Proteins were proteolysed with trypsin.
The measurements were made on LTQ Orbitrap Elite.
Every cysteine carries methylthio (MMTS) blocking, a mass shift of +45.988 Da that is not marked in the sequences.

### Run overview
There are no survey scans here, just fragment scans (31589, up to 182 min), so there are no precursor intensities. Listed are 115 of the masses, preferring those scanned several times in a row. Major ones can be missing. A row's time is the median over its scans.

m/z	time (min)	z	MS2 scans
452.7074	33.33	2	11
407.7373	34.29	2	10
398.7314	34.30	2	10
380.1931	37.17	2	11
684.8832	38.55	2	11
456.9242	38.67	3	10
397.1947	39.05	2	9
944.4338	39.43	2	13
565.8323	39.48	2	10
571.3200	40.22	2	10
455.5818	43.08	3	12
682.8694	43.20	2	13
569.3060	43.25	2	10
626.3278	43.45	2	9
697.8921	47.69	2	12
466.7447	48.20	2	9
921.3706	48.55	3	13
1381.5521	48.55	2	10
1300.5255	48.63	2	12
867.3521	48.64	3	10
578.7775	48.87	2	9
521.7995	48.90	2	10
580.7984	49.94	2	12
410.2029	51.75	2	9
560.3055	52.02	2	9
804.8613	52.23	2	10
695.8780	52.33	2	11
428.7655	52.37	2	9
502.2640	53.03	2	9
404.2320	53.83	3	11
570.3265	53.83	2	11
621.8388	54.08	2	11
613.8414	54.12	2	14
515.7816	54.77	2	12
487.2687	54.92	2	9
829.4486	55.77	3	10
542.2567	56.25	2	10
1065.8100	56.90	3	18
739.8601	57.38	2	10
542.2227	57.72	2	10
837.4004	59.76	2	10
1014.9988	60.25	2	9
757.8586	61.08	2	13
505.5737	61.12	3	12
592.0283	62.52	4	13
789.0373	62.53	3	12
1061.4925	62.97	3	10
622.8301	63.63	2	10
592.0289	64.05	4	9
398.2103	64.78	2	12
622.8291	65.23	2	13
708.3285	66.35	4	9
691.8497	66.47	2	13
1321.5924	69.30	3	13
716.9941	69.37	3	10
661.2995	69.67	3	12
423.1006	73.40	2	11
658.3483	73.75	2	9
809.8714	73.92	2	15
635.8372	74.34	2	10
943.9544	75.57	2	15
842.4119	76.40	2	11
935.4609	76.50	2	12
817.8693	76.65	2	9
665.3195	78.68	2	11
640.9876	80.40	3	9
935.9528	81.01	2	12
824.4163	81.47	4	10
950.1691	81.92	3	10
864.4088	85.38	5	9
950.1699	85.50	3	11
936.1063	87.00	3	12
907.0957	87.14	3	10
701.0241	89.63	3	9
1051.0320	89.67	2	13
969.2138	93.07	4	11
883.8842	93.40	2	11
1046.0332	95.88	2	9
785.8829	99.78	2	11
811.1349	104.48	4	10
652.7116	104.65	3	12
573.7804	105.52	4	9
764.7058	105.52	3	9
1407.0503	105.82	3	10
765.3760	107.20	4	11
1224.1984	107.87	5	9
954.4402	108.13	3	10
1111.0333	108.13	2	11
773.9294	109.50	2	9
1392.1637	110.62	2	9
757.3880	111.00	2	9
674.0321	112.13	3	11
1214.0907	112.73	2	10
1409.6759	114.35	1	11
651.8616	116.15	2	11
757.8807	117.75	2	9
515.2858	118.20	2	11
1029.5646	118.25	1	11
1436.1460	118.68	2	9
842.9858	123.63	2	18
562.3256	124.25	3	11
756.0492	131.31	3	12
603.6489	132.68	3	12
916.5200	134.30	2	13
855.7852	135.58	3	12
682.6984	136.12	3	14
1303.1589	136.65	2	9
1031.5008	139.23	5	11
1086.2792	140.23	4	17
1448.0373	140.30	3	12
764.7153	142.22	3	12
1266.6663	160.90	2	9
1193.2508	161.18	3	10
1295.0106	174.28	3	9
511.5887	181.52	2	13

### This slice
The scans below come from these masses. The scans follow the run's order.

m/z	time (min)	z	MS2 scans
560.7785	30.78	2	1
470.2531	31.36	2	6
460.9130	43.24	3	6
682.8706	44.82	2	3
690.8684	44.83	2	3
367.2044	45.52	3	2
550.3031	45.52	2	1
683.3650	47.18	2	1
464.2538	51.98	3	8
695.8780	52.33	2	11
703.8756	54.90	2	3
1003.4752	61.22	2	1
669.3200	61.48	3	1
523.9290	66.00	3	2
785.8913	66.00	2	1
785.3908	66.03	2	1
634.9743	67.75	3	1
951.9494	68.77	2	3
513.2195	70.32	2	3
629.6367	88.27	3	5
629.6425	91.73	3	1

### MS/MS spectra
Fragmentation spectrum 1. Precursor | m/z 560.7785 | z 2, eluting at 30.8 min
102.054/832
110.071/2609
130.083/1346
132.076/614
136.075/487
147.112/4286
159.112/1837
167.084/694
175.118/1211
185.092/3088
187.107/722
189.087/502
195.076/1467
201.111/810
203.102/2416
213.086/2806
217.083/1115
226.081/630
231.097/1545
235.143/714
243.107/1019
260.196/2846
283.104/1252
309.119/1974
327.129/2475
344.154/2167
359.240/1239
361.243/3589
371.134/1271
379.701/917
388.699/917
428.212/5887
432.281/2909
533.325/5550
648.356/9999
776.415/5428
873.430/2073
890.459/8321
Assigned peaks:
  147.112 y1 +K
  260.196 y2 +L
  361.243 y3 +T
  432.281 y4 +A
  533.325 y5 +T
  648.356 y6 +D
  776.415 y7 +Q
  890.459 y8 +N
  231.097 b2 +ET
  379.701 y7-H2O++
  873.430 y8-NH3
  213.086 b2-H2O
  327.129 b3-H2O
  102.054 a1
  203.102 a2
  189.087 internal-DT-CO
  217.083 internal-DT
  243.107 internal-NQ
  344.154 internal-TNQ
Hits:
1) ETNQDTATLK - 99%

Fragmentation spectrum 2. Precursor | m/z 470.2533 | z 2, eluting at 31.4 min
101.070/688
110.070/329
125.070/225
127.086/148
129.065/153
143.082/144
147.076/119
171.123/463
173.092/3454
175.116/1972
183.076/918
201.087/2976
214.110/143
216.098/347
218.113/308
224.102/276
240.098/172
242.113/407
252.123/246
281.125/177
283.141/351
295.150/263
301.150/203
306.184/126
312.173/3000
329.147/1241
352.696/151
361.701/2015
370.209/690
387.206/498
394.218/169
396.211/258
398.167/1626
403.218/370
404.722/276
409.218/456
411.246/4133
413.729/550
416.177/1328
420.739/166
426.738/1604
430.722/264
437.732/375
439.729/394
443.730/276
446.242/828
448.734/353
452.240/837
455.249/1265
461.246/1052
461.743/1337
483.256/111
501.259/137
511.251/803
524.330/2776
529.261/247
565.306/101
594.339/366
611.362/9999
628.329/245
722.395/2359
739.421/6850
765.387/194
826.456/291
Assigned peaks: none
Hits: not identified

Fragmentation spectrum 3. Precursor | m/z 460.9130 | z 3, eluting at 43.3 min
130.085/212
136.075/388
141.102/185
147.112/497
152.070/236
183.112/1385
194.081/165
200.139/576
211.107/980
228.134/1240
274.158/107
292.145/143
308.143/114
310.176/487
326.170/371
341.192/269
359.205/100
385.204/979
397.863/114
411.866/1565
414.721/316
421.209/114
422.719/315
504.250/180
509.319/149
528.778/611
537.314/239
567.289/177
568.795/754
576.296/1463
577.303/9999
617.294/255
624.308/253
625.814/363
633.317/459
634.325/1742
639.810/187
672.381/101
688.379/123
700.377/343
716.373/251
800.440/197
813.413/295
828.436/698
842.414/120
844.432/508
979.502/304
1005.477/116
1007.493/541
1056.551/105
Assigned peaks:
  147.112 y1 +K
  310.176 y2 +Y
  813.413 y6
  1056.551 y8 +SR
  528.778 y8++
  577.303 y9++ +P
  385.204 y9+++
  634.325 y10++ +N
  228.134 b2 +LN
  341.192 b6++
  130.085 y1-NH3
  421.209 y3-NH3
  568.795 y9-NH3++
  625.814 y10-NH3++
  211.107 b2-NH3
  200.139 a2
  716.373 internal-PSRP(+15.99)VY
  136.075 immonium Y
Hits:
1) LNPSRP(+15.99)VYQYK - 55%
2) another sequence or form - 45%

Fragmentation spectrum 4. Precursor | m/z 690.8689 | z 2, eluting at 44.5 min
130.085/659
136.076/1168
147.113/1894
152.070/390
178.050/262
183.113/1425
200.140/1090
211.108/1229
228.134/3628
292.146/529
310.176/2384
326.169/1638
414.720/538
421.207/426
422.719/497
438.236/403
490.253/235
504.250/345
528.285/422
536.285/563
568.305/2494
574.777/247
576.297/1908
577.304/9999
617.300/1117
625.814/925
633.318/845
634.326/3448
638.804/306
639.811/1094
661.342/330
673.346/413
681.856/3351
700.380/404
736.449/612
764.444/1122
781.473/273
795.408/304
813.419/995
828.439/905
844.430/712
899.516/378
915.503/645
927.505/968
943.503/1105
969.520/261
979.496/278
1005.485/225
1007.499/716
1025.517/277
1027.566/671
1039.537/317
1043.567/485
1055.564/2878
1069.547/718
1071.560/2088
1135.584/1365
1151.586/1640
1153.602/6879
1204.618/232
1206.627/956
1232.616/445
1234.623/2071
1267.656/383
Assigned peaks: none
Hits: none found

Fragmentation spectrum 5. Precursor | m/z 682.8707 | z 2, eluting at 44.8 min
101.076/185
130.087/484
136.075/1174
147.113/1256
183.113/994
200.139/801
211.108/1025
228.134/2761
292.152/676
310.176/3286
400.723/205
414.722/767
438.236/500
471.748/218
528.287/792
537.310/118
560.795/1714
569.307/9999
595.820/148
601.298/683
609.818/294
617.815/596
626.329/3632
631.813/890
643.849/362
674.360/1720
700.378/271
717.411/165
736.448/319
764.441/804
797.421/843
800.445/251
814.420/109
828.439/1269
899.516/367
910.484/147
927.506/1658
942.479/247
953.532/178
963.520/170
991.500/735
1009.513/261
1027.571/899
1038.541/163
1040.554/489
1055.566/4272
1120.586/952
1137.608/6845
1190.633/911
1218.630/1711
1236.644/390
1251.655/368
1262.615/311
Assigned peaks:
  147.113 y1 +K
  310.176 y2 +Y
  438.236 y3 +Q
  601.298 y4 +Y
  797.421 y6 +PV
  1040.554 y8 +SR
  1137.608 y9 +P
  569.307 y9++
  1251.655 y10 +N
  626.329 y10++
  228.134 b2 +LN
  764.441 b7
  927.506 b8 +Y
  1055.566 b9 +Q
  528.287 b9++
  1218.630 b10 +Y
  609.818 b10++
  130.087 y1-NH3
  1120.586 y9-NH3
  560.795 y9-NH3++
  617.815 y10-NH3++
  211.108 b2-NH3
  910.484 b8-NH3
  1038.541 b9-NH3
  200.139 a2
  736.448 a7
  899.516 a8
  1027.571 a9
  1190.633 a10
  674.360 parent-NH3++
  700.378 internal-PSRPVY
  136.075 immonium Y
Hits:
1) LNPSRPVYQYK - 99%

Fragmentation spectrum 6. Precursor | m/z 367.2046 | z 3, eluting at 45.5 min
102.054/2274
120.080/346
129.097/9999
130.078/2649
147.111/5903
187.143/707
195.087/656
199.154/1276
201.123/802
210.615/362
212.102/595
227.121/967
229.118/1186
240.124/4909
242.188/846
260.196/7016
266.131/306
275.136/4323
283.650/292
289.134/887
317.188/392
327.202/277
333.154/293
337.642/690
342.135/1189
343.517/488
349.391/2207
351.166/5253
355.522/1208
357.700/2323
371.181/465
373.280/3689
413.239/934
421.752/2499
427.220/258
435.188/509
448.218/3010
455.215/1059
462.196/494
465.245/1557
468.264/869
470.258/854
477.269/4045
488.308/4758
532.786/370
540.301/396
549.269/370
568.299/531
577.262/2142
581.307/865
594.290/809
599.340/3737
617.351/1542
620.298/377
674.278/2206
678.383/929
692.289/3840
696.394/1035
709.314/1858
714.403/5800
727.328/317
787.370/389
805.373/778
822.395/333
Assigned peaks:
  147.111 y1 +K
  260.196 y2 +L
  373.280 y3 +L
  187.143 y3++
  488.308 y4 +D
  617.351 y5 +E
  714.403 y6 +P
  357.700 y6++
  421.752 y7++ +K
  727.328 b6
  599.340 y5-H2O
  696.394 y6-H2O
  413.239 y7-NH3++
  477.269 y8-NH3++
  465.245 b4-H2O
  594.290 b5-H2O
  709.314 b6-H2O
  822.395 b7-H2O
  102.054 a1
  201.123 internal-DL-CO
  229.118 internal-DL
  455.215 internal-PEDL
  568.299 internal-PEDLL
Hits:
1) EQKPEDLLK - 99%

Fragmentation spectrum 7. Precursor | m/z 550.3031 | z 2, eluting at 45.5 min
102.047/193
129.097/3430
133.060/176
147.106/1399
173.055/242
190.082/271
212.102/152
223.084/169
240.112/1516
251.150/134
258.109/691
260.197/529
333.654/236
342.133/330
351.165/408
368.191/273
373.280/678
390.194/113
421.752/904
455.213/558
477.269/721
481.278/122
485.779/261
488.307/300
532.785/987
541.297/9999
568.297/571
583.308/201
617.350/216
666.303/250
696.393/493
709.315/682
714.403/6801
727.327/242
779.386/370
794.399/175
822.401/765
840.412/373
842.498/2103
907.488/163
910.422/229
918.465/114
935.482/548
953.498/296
Same neutral mass as scan 6, in a different charge state and at about the same time. Shared peaks include scan 6's b6, y2, y3, y4, y5, y6 and y7++.
Assigned peaks:
  260.197 y2 +LK
  373.280 y3 +L
  488.307 y4 +D
  617.350 y5 +E
  714.403 y6 +P
  842.498 y7 +K
  421.752 y7++
  485.779 y8++ +Q
  258.109 b2 +EQ
  727.327 b6
  840.412 b7 +L
  953.498 b8 +L
  696.393 y6-H2O
  477.269 y8-NH3++
  368.191 b3-H2O
  709.315 b6-H2O
  822.401 b7-H2O
  935.482 b8-H2O
  541.297 parent-H2O++
  455.213 internal-PEDL
  568.297 internal-PEDLL
Hits:
1) EQKPEDLLK - 99%

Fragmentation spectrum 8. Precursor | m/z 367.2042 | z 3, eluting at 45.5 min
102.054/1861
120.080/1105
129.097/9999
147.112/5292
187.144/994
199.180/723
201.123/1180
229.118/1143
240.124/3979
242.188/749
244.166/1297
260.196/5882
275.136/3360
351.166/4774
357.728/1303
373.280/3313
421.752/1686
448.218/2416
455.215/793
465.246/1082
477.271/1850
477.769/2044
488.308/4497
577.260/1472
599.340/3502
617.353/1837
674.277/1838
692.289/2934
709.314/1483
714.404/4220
Same neutral mass as scan 7, in a different charge state and at about the same time. Recurring here: scan 7's y2, y3, y4, y5, y6 and y7++.
Assigned peaks:
  147.112 y1 +K
  260.196 y2 +L
  373.280 y3 +L
  187.144 y3++
  488.308 y4 +D
  617.353 y5 +E
  714.404 y6 +P
  421.752 y7++ +K
  242.188 y2-H2O
  599.340 y5-H2O
  477.271 y8-NH3++
  465.246 b4-H2O
  709.314 b6-H2O
  102.054 a1
  201.123 internal-DL-CO
  229.118 internal-DL
  455.215 internal-PEDL
  477.769 y8-NH3++ 13C
Hits:
1) EQKPEDLLK - 99%

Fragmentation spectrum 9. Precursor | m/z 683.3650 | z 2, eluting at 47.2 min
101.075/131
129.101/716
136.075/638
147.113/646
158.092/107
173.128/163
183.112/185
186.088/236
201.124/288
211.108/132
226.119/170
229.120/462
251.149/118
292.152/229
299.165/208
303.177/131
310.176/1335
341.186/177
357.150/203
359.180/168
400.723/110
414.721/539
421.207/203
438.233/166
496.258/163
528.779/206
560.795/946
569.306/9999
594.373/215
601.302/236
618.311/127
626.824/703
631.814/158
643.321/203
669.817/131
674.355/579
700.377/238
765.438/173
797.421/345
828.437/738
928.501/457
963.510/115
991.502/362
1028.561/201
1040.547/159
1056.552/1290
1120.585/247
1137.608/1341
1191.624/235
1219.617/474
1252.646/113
Against scan 5, this peptide measures about 0.99 Da heavier. Recurring here: scan 5's y1, y2, y3, y4, y6, y8 and y9. Shifted by that mass, divided by the ion's charge: that scan's b2 to 229.120, b7 to 765.438, b8 to 928.501, b9 to 1056.552, b9++ to 528.779.
Assigned peaks:
  147.113 y1 +K
  310.176 y2 +Y
  438.233 y3 +Q
  601.302 y4 +Y
  700.377 y5 +V
  797.421 y6 +P
  1040.547 y8 +SR
  1137.608 y9 +P
  1252.646 y10 +N(+0.98)
  626.824 y10++
  229.120 b2 +LN(+0.98)
  569.306 b5 +PSR
  765.438 b7 +PV
  928.501 b8 +Y
  1056.552 b9 +Q
  528.779 b9++
  1219.617 b10 +Y
  129.101 y1-H2O
  421.207 y3-NH3
  1120.585 y9-NH3
  560.795 y9-NH3++
  618.311 y10-NH3++
  211.108 b2-H2O
  201.124 a2
  1028.561 a9
  1191.624 a10
  674.355 parent-H2O++
  136.075 immonium Y
Hits:
1) LN(+0.98)PSRPVYQYK - 99%

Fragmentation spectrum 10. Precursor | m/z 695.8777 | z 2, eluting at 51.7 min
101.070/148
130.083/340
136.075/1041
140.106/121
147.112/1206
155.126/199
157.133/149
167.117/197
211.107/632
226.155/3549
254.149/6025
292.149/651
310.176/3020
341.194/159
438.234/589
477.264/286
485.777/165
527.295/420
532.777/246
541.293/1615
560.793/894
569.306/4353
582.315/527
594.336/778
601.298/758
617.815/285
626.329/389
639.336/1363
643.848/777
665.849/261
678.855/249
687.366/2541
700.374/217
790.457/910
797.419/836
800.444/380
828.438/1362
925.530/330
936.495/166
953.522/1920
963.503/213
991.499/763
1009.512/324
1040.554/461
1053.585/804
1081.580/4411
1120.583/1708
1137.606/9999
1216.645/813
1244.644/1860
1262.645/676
Compared with scan 5, the neutral mass is about 26.01 Da heavier. Recurring here: that scan's y1, y2, y4, y6, y8, y9, y9++ and y10++. Shifted by that mass, divided by the ion's charge: that scan's b2 to 254.149, b7 to 790.457, b8 to 953.522, b9 to 1081.580, b9++ to 541.293.
Assigned peaks:
  147.112 y1 +K
  310.176 y2 +Y
  601.298 y4 +YQ
  797.419 y6 +PV
  1040.554 y8 +SR
  1137.606 y9 +P
  569.306 y9++
  626.329 y10++ +N
  140.106 b1 +(+26.02)-L
  254.149 b2 +N
  438.234 b4 +PS
  594.336 b5 +R
  790.457 b7 +PV
  953.522 b8 +Y
  477.264 b8++
  1081.580 b9 +Q
  541.293 b9++
  1244.644 b10 +Y
  1120.583 y9-NH3
  560.793 y9-NH3++
  617.815 y10-NH3++
  936.495 b8-NH3
  532.777 b9-NH3++
  226.155 a2
  925.530 a8
  1053.585 a9
  1216.645 a10
  687.366 parent-NH3++
  341.194 internal-PSR
  700.374 internal-PSRPVY
  101.070 immonium Q
  136.075 immonium Y
Hits:
1) (+26.02)-LNPSRPVYQYK - 75%
2) another sequence or form - 25%

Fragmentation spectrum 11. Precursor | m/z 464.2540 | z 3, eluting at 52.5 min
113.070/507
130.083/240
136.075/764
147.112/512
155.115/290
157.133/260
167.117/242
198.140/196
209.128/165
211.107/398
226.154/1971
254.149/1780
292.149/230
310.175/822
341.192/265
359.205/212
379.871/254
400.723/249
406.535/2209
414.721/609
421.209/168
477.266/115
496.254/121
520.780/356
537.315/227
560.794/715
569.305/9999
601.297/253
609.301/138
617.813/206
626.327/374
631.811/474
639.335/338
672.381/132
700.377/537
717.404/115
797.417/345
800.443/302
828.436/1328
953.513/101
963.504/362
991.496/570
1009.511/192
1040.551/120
Against scan 5, the neutral mass is about 26.01 Da heavier. The peaks in common include that scan's y1, y2, y4, y6, y8, y9++ and y10++. Shifted by that mass: that scan's b2 to 254.149, b8 to 953.513.
Assigned peaks:
  147.112 y1 +K
  310.175 y2 +Y
  601.297 y4 +YQ
  797.417 y6 +PV
  1040.551 y8 +SR
  520.780 y8++
  569.305 y9++ +P
  379.871 y9+++
  626.327 y10++ +N
  254.149 b2 +(+26.02)-LN
  953.513 b8
  477.266 b8++
  211.107 y3-NH3++
  560.794 y9-NH3++
  617.813 y10-NH3++
  421.209 b4-NH3
  226.154 a2
  341.192 internal-PSR
  537.315 internal-PSRPV
  700.377 internal-PSRPVY
  136.075 immonium Y
Hits:
1) (+26.02)-LNPSRPVYQYK - 85%
2) another sequence or form - 15%

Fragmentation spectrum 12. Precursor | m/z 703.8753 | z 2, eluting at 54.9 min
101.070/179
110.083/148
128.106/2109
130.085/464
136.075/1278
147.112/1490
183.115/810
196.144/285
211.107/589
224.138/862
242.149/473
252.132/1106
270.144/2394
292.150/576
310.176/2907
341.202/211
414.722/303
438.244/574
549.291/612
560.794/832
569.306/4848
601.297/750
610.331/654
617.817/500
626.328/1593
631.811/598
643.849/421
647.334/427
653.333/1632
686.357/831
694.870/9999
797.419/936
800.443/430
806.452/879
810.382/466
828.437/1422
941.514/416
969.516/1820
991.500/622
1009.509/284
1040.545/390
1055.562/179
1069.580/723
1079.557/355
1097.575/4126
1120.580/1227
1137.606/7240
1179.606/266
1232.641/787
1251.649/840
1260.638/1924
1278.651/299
Compared with scan 5, the neutral mass is about 42.01 Da heavier. The peaks in common include that scan's y2, y4, y6, y8, y9, y9++, y10 and y10++. Moved by the same mass, divided by the ion's charge: that scan's b2 to 270.144, b7 to 806.452, b8 to 969.516, b9 to 1097.575, b9++ to 549.291.
Assigned peaks:
  147.112 y1 +K
  310.176 y2 +Y
  601.297 y4 +YQ
  797.419 y6 +PV
  1040.545 y8 +SR
  1137.606 y9 +P
  569.306 y9++
  1251.649 y10 +N
  626.328 y10++
  270.144 b2 +(+42.01)-LN
  610.331 b5 +PSR
  806.452 b7 +PV
  969.516 b8 +Y
  1097.575 b9 +Q
  549.291 b9++
  1260.638 b10 +Y
  130.085 y1-NH3
  1120.580 y9-NH3
  560.794 y9-NH3++
  617.817 y10-NH3++
  252.132 b2-H2O
  1079.557 b9-H2O
  128.106 a1
  242.149 a2
  941.514 a8
  1069.580 a9
  1232.641 a10
  694.870 parent-H2O++
  438.244 internal-PSRP
  101.070 immonium Q
  136.075 immonium Y
Hits:
1) (+42.01)-LNPSRPVYQYK - 80%
2) another sequence or form - 20%

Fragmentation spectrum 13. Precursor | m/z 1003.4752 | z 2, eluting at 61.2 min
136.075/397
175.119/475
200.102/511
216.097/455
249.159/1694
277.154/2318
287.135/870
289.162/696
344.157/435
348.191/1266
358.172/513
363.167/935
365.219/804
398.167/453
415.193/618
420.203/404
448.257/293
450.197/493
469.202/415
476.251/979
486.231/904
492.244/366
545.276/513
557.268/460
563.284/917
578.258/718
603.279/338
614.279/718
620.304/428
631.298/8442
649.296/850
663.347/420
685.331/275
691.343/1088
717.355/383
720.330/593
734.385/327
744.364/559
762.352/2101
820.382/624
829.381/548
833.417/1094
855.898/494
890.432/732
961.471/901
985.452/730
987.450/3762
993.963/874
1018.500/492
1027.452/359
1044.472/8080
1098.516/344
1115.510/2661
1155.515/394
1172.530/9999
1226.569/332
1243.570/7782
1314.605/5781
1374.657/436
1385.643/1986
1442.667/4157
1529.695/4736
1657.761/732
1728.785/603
Assigned peaks:
  175.119 y1 +R
  289.162 y2 +N
  420.203 y3 +M
  631.298 y5 +PN
  987.450 y8 +PQM
  1044.472 y9 +G
  1115.510 y10 +A
  1172.530 y11 +G
  1243.570 y12 +A
  1314.605 y13 +A
  1385.643 y14 +A
  1442.667 y15 +G
  492.244 b4
  563.284 b5 +A
  620.304 b6 +G
  691.343 b7 +A
  833.417 b9 +AA
  890.432 b10 +G
  961.471 b11 +A
  1018.500 b12 +G
  1374.657 b15 +PQM
  1027.452 y9-NH3
  1155.515 y11-NH3
  578.258 y11-NH3++
  649.296 y13-NH3++
  545.276 b5-H2O
  603.279 b6-NH3
  744.364 b8-H2O
  1098.516 b13-NH3
  1226.569 b14-NH3
  663.347 a7
  993.963 parent-H2O++
  200.102 internal-QA
  358.172 internal-TQAG
  136.075 immonium Y
Hits:
1) VYTQAGAAAGAGPQMPNMNR selected as M+1 - 99%

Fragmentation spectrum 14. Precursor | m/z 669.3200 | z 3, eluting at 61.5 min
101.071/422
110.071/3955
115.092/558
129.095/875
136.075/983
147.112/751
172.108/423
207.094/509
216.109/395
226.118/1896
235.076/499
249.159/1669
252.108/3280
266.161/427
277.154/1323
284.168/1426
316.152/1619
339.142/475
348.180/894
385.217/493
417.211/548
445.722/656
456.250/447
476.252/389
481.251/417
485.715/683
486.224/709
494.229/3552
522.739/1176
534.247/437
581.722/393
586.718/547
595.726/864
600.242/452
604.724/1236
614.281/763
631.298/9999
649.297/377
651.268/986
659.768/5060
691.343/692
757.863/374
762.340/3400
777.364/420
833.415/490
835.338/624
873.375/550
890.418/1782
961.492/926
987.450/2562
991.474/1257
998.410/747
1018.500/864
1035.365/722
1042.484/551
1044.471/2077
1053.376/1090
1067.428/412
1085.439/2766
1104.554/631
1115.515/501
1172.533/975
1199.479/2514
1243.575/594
Assigned peaks:
  534.247 y4
  631.298 y5 +P
  316.152 y5++
  762.340 y6 +M
  987.450 y8 +PQ
  494.229 y8++
  1044.471 y9 +G
  522.739 y9++
  1115.515 y10 +A
  1172.533 y11 +G
  1243.575 y12 +A
  691.343 b7
  833.415 b9 +AA
  961.492 b11 +GA
  1018.500 b12 +G
  614.281 y5-NH3
  873.375 y7-NH3
  485.715 y8-NH3++
  649.297 y13-NH3++
  226.118 internal-PQ
  101.071 immonium Q
  136.075 immonium Y
Hits:
1) VYTQAGAAAGAGPQMPNMNR selected as M+1 - 90%

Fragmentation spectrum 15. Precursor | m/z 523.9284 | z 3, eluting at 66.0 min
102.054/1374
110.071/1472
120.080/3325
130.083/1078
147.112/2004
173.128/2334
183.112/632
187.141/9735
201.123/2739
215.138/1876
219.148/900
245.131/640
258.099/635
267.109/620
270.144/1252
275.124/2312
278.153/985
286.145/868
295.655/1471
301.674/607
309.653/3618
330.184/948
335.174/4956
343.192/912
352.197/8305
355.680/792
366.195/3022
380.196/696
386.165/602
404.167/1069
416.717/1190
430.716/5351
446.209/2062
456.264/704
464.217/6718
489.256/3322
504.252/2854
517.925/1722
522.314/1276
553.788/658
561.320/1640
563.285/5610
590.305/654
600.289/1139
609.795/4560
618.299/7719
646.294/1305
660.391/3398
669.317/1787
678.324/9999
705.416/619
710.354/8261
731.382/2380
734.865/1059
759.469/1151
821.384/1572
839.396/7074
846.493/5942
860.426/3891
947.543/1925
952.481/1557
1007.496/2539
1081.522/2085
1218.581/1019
Assigned peaks:
  147.112 y1 +K
  278.153 y2 +M
  335.174 y3 +G
  464.217 y4 +E
  563.285 y5 +V
  710.354 y6 +F
  355.680 y6++
  839.396 y7 +E
  952.481 y8 +I
  1081.522 y9 +E
  1218.581 y10 +H
  609.795 y10++
  678.324 y11++ +H
  734.865 y12++ +L
  215.138 b2 +TL
  352.197 b3 +H
  489.256 b4 +H
  245.131 b4++
  618.299 b5 +E
  309.653 b5++
  731.382 b6 +I
  366.195 b6++
  860.426 b7 +E
  430.716 b7++
  1007.496 b8 +F
  504.252 b8++
  553.788 b9++ +V
  446.209 y4-H2O
  821.384 y7-H2O
  669.317 y11-H2O++
  600.289 b5-H2O
  187.141 a2
  590.305 a5
  517.925 parent-H2O+++
  267.109 internal-HE
  275.124 internal-HH
  404.167 internal-HHE
  102.054 immonium E
  110.071 immonium H
  120.080 immonium F
Hits:
1) TLHHEIEFVEGMK - 99%

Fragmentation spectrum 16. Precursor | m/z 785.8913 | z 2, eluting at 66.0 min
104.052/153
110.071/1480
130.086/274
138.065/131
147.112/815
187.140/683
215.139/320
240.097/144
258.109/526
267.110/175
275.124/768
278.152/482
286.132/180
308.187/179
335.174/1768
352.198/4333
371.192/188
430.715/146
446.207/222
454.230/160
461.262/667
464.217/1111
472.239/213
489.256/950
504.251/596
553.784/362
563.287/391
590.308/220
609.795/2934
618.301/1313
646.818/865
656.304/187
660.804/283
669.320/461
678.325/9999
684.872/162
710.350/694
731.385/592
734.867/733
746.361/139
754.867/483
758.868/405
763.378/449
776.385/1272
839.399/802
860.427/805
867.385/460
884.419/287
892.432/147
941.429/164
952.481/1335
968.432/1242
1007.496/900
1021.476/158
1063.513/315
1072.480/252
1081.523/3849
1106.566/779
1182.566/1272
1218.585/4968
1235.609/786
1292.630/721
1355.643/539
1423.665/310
Assigned peaks:
  147.112 y1 +K
  278.152 y2 +M
  335.174 y3 +G
  464.217 y4 +E
  563.287 y5 +V
  710.350 y6 +F
  839.399 y7 +E
  952.481 y8 +I
  1081.523 y9 +E
  1218.585 y10 +H
  609.795 y10++
  1355.643 y11 +H
  678.325 y11++
  734.867 y12++ +L
  215.139 b2 +TL
  352.198 b3 +H
  489.256 b4 +H
  618.301 b5 +E
  731.385 b6 +I
  860.427 b7 +E
  430.715 b7++
  1007.496 b8 +F
  504.251 b8++
  1106.566 b9 +V
  553.784 b9++
  1235.609 b10 +E
  1292.630 b11 +G
  646.818 b11++
  1423.665 b12 +M
  130.086 y1-NH3
  446.207 y4-H2O
  1063.513 y9-H2O
  669.320 y11-H2O++
  461.262 a4
  590.308 a5
  776.385 parent-H2O++
  267.110 internal-HE
  275.124 internal-HH
  104.052 immonium M
  110.071 immonium H
Hits:
1) TLHHEIEFVEGMK selected as M+1 - 99%

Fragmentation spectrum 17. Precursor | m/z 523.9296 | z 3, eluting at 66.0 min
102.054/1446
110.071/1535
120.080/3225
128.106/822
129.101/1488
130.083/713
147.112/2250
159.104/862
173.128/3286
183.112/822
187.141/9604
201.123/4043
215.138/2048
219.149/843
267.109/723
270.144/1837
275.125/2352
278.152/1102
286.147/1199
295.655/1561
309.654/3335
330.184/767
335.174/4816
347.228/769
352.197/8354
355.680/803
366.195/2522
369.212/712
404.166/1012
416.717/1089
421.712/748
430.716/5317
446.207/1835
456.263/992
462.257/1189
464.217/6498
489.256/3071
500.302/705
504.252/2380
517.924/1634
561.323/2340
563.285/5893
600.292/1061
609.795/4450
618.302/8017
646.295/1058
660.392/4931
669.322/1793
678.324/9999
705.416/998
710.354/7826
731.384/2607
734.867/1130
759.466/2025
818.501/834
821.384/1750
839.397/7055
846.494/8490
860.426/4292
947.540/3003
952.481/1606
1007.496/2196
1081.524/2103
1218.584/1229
The same precursor as scan 15 and at about the same time. Shared peaks include that scan's y6++, y7, y8, y9, y10, y10++, y11++ and y12++.
Assigned peaks:
  147.112 y1 +K
  278.152 y2 +M
  335.174 y3 +G
  464.217 y4 +E
  563.285 y5 +V
  710.354 y6 +F
  355.680 y6++
  839.397 y7 +E
  952.481 y8 +I
  1081.524 y9 +E
  1218.584 y10 +H
  609.795 y10++
  678.324 y11++ +H
  734.867 y12++ +L
  215.138 b2 +TL
  352.197 b3 +H
  489.256 b4 +H
  618.302 b5 +E
  309.654 b5++
  731.384 b6 +I
  366.195 b6++
  860.426 b7 +E
  430.716 b7++
  1007.496 b8 +F
  504.252 b8++
  129.101 y1-H2O
  446.207 y4-H2O
  821.384 y7-H2O
  669.322 y11-H2O++
  600.292 b5-H2O
  421.712 b7-H2O++
  517.924 parent-H2O+++
  267.109 internal-HE
  275.125 internal-HH
  404.166 internal-HHE
  102.054 immonium E
  110.071 immonium H
  120.080 immonium F
Hits:
1) TLHHEIEFVEGMK - 99%

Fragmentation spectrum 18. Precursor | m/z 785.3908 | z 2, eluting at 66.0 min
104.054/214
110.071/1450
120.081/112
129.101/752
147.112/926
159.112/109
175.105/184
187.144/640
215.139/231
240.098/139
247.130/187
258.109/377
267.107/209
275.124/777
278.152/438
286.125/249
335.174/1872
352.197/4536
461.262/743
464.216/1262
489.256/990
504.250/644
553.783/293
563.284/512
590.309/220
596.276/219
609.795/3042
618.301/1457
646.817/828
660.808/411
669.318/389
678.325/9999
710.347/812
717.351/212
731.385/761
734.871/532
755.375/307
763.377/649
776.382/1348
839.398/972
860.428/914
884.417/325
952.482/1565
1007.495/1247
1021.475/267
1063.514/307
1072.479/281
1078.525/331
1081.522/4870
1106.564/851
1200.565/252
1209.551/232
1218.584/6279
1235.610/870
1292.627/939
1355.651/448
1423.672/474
The same neutral mass as scan 17, at another charge and at about the same time. Recurring here: scan 17's y6, y7, y8, y9, y10, y10++, y11++ and y12++.
Assigned peaks:
  147.112 y1 +K
  278.152 y2 +M
  335.174 y3 +G
  464.216 y4 +E
  563.284 y5 +V
  710.347 y6 +F
  839.398 y7 +E
  952.482 y8 +I
  1081.522 y9 +E
  1218.584 y10 +H
  609.795 y10++
  1355.651 y11 +H
  678.325 y11++
  734.871 y12++ +L
  215.139 b2 +TL
  352.197 b3 +H
  489.256 b4 +H
  618.301 b5 +E
  731.385 b6 +I
  860.428 b7 +E
  1007.495 b8 +F
  504.250 b8++
  1106.564 b9 +V
  553.783 b9++
  1235.610 b10 +E
  1292.627 b11 +G
  646.817 b11++
  1423.672 b12 +M
  129.101 y1-H2O
  1063.514 y9-H2O
  1200.565 y10-H2O
  669.318 y11-H2O++
  187.144 a2
  461.262 a4
  590.309 a5
  776.382 parent-H2O++
  247.130 internal-HH-CO
  267.107 internal-HE
  275.124 internal-HH
  104.054 immonium M
  110.071 immonium H
  120.081 immonium F
Hits:
1) TLHHEIEFVEGMK - 99%

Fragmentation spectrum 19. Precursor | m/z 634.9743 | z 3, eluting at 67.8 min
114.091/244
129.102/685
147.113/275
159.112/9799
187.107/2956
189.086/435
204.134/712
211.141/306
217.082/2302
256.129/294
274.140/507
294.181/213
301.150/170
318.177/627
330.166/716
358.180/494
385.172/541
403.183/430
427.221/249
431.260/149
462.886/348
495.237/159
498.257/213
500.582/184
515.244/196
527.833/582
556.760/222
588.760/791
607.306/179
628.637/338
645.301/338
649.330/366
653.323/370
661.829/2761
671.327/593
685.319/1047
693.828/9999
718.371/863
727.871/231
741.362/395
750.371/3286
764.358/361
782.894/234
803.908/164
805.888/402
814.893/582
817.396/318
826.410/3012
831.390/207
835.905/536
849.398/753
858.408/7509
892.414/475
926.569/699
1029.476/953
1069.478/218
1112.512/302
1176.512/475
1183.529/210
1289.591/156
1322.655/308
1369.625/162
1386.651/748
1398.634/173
Assigned peaks:
  147.113 y1 +K
  1289.591 y10
  645.301 y10++
  1386.651 y11 +P
  693.828 y11++
  750.371 y12++ +I
  403.183 b4
  1183.529 b10
  129.102 y1-H2O
  1322.655 y11-CH4SO
  1369.625 y11-NH3
  661.829 y11-CH4SO++
  685.319 y11-NH3++
  718.371 y12-CH4SO++
  741.362 y12-H2O++
  835.905 y14-NH3++
  385.172 b4-H2O
  498.257 b5-H2O
  187.107 a2
  274.140 a3
  628.637 parent-H2O+++
Hits:
1) VDSTIPFEFM(+15.99)MLVNDK selected as M+1 - 50%
2) VDSTIPFEFMM(+15.99)LVNDK selected as M+1 - 20%
3) another sequence or form - 30%
Localization is not certain.

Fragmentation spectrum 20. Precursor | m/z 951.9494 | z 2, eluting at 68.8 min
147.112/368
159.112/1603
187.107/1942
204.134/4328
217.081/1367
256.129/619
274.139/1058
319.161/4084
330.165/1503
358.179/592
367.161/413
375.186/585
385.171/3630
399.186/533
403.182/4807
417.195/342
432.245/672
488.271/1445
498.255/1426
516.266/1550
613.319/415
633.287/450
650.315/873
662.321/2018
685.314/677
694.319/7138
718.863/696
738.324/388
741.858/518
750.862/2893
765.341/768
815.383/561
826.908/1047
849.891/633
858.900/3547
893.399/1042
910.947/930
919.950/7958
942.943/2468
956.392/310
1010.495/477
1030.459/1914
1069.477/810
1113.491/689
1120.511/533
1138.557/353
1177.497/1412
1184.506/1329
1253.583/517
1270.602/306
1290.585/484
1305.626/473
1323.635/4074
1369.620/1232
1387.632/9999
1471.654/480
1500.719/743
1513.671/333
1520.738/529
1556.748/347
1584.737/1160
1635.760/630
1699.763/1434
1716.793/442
Assigned peaks: none
Hits: unidentified

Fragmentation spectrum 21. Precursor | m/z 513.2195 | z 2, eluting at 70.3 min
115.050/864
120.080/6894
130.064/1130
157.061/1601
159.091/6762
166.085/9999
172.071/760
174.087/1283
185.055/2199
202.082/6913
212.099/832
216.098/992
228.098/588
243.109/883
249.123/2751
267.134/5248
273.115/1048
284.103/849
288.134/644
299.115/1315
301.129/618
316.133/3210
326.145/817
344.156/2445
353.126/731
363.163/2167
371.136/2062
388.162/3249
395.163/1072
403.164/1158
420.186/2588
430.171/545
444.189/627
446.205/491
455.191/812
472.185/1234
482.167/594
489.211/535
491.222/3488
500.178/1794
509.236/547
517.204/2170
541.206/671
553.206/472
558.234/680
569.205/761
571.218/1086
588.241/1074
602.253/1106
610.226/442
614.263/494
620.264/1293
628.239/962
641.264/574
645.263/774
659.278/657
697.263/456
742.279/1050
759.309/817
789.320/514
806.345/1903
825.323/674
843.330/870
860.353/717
Assigned peaks:
  166.085 y1 +F
  267.134 y2 +T
  509.236 y5 +AGN
  202.082 b2 +SN
  388.162 b3 +W
  517.204 b4 +E
  588.241 b5 +A
  645.263 b6 +G
  759.309 b7 +N
  860.353 b8 +T
  249.123 y2-H2O
  363.163 y3-H2O
  420.186 y4-H2O
  491.222 y5-H2O
  620.264 y6-H2O
  806.345 y7-H2O
  185.055 b2-NH3
  371.136 b3-NH3
  500.178 b4-NH3
  571.218 b5-NH3
  628.239 b6-NH3
  742.279 b7-NH3
  843.330 b8-NH3
  174.087 a2
  489.211 a4
  172.071 internal-GN
  216.098 internal-NT
  243.109 internal-AGN
  301.129 internal-NW
  344.156 internal-AGNT
  430.171 internal-NWE
  444.189 internal-WEAG
  120.080 immonium F
  159.091 immonium W
Hits:
1) SNWEAGNTF - 99%

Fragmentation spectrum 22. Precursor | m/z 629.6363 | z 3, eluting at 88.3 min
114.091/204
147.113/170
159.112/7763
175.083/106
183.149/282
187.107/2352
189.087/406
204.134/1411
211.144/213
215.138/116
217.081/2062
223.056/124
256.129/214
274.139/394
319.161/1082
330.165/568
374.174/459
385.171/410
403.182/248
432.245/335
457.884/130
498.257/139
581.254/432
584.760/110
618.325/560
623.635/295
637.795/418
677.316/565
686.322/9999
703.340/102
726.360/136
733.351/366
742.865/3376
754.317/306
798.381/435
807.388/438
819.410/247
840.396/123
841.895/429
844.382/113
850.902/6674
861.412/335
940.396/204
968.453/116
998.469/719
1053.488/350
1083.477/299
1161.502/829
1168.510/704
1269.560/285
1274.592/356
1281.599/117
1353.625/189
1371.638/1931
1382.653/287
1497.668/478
Assigned peaks:
  147.113 y1 +K
  189.087 y3++ +N(+0.98)D
  998.469 y8
  1274.592 y10 +FE
  637.795 y10++
  1371.638 y11 +P
  686.322 y11++
  742.865 y12++ +I
  403.182 b4
  703.340 y6-NH3
  1353.625 y11-H2O
  677.316 y11-H2O++
  385.171 b4-H2O
  498.257 b5-H2O
  187.107 a2
  274.139 a3
  623.635 parent-H2O+++
  183.149 internal-IP-CO
  211.144 internal-IP
  215.138 internal-TI
  374.174 internal-PFE
Hits:
1) VDSTIPFEFMMLVN(+0.98)DK - 70%
2) another sequence or form - 30%

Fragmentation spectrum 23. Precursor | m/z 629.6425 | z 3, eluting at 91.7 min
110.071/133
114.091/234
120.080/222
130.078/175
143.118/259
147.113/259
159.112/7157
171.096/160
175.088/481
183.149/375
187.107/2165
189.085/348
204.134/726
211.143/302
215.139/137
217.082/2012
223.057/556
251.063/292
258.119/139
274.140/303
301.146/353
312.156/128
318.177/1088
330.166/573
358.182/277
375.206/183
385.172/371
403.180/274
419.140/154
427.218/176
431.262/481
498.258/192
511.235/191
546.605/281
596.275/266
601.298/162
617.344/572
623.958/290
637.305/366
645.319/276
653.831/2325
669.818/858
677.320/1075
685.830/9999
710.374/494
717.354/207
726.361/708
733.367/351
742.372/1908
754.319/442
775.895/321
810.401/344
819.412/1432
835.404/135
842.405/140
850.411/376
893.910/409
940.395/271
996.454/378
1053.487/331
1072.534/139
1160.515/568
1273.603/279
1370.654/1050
Assigned peaks:
  147.113 y1 +K
  850.411 y7
  1273.603 y10 +FEF
  637.305 y10++
  1370.654 y11 +P
  685.830 y11++
  742.372 y12++ +I
  403.180 b4
  677.320 y11-NH3++
  733.367 y12-H2O++
  385.172 b4-H2O
  498.258 b5-H2O
  187.107 a2
  274.140 a3
  183.149 internal-IP-CO
  211.143 internal-IP
  215.139 internal-TI
  120.080 immonium F
Hits:
1) VDSTIPFEFMMLVNDK selected as M+1 - 80%
2) another sequence or form - 20%

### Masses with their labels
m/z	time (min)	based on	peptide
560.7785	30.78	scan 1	ETNQDTATLK
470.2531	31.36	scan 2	unknown
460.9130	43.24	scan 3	LNPSRP(+15.99)VYQYK (uncertain)
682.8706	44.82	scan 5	LNPSRPVYQYK
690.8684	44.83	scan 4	unknown
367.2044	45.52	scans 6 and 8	EQKPEDLLK
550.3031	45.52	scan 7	EQKPEDLLK
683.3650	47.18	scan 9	LN(+0.98)PSRPVYQYK
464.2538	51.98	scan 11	(+26.02)-LNPSRPVYQYK
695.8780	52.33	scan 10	(+26.02)-LNPSRPVYQYK (uncertain)
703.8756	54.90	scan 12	(+42.01)-LNPSRPVYQYK (uncertain)
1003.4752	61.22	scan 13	VYTQAGAAAGAGPQMPNMNR selected as M+1
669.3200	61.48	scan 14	VYTQAGAAAGAGPQMPNMNR selected as M+1
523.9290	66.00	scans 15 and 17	TLHHEIEFVEGMK
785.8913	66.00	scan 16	TLHHEIEFVEGMK selected as M+1
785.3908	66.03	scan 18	TLHHEIEFVEGMK
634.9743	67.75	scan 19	VDSTIPFEFM(+15.99)MLVNDK selected as M+1 (uncertain)
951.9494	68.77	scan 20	unknown
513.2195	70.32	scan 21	SNWEAGNTF
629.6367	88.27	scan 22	VDSTIPFEFMMLVN(+0.98)DK (uncertain)
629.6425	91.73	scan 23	VDSTIPFEFMMLVNDK selected as M+1 (uncertain)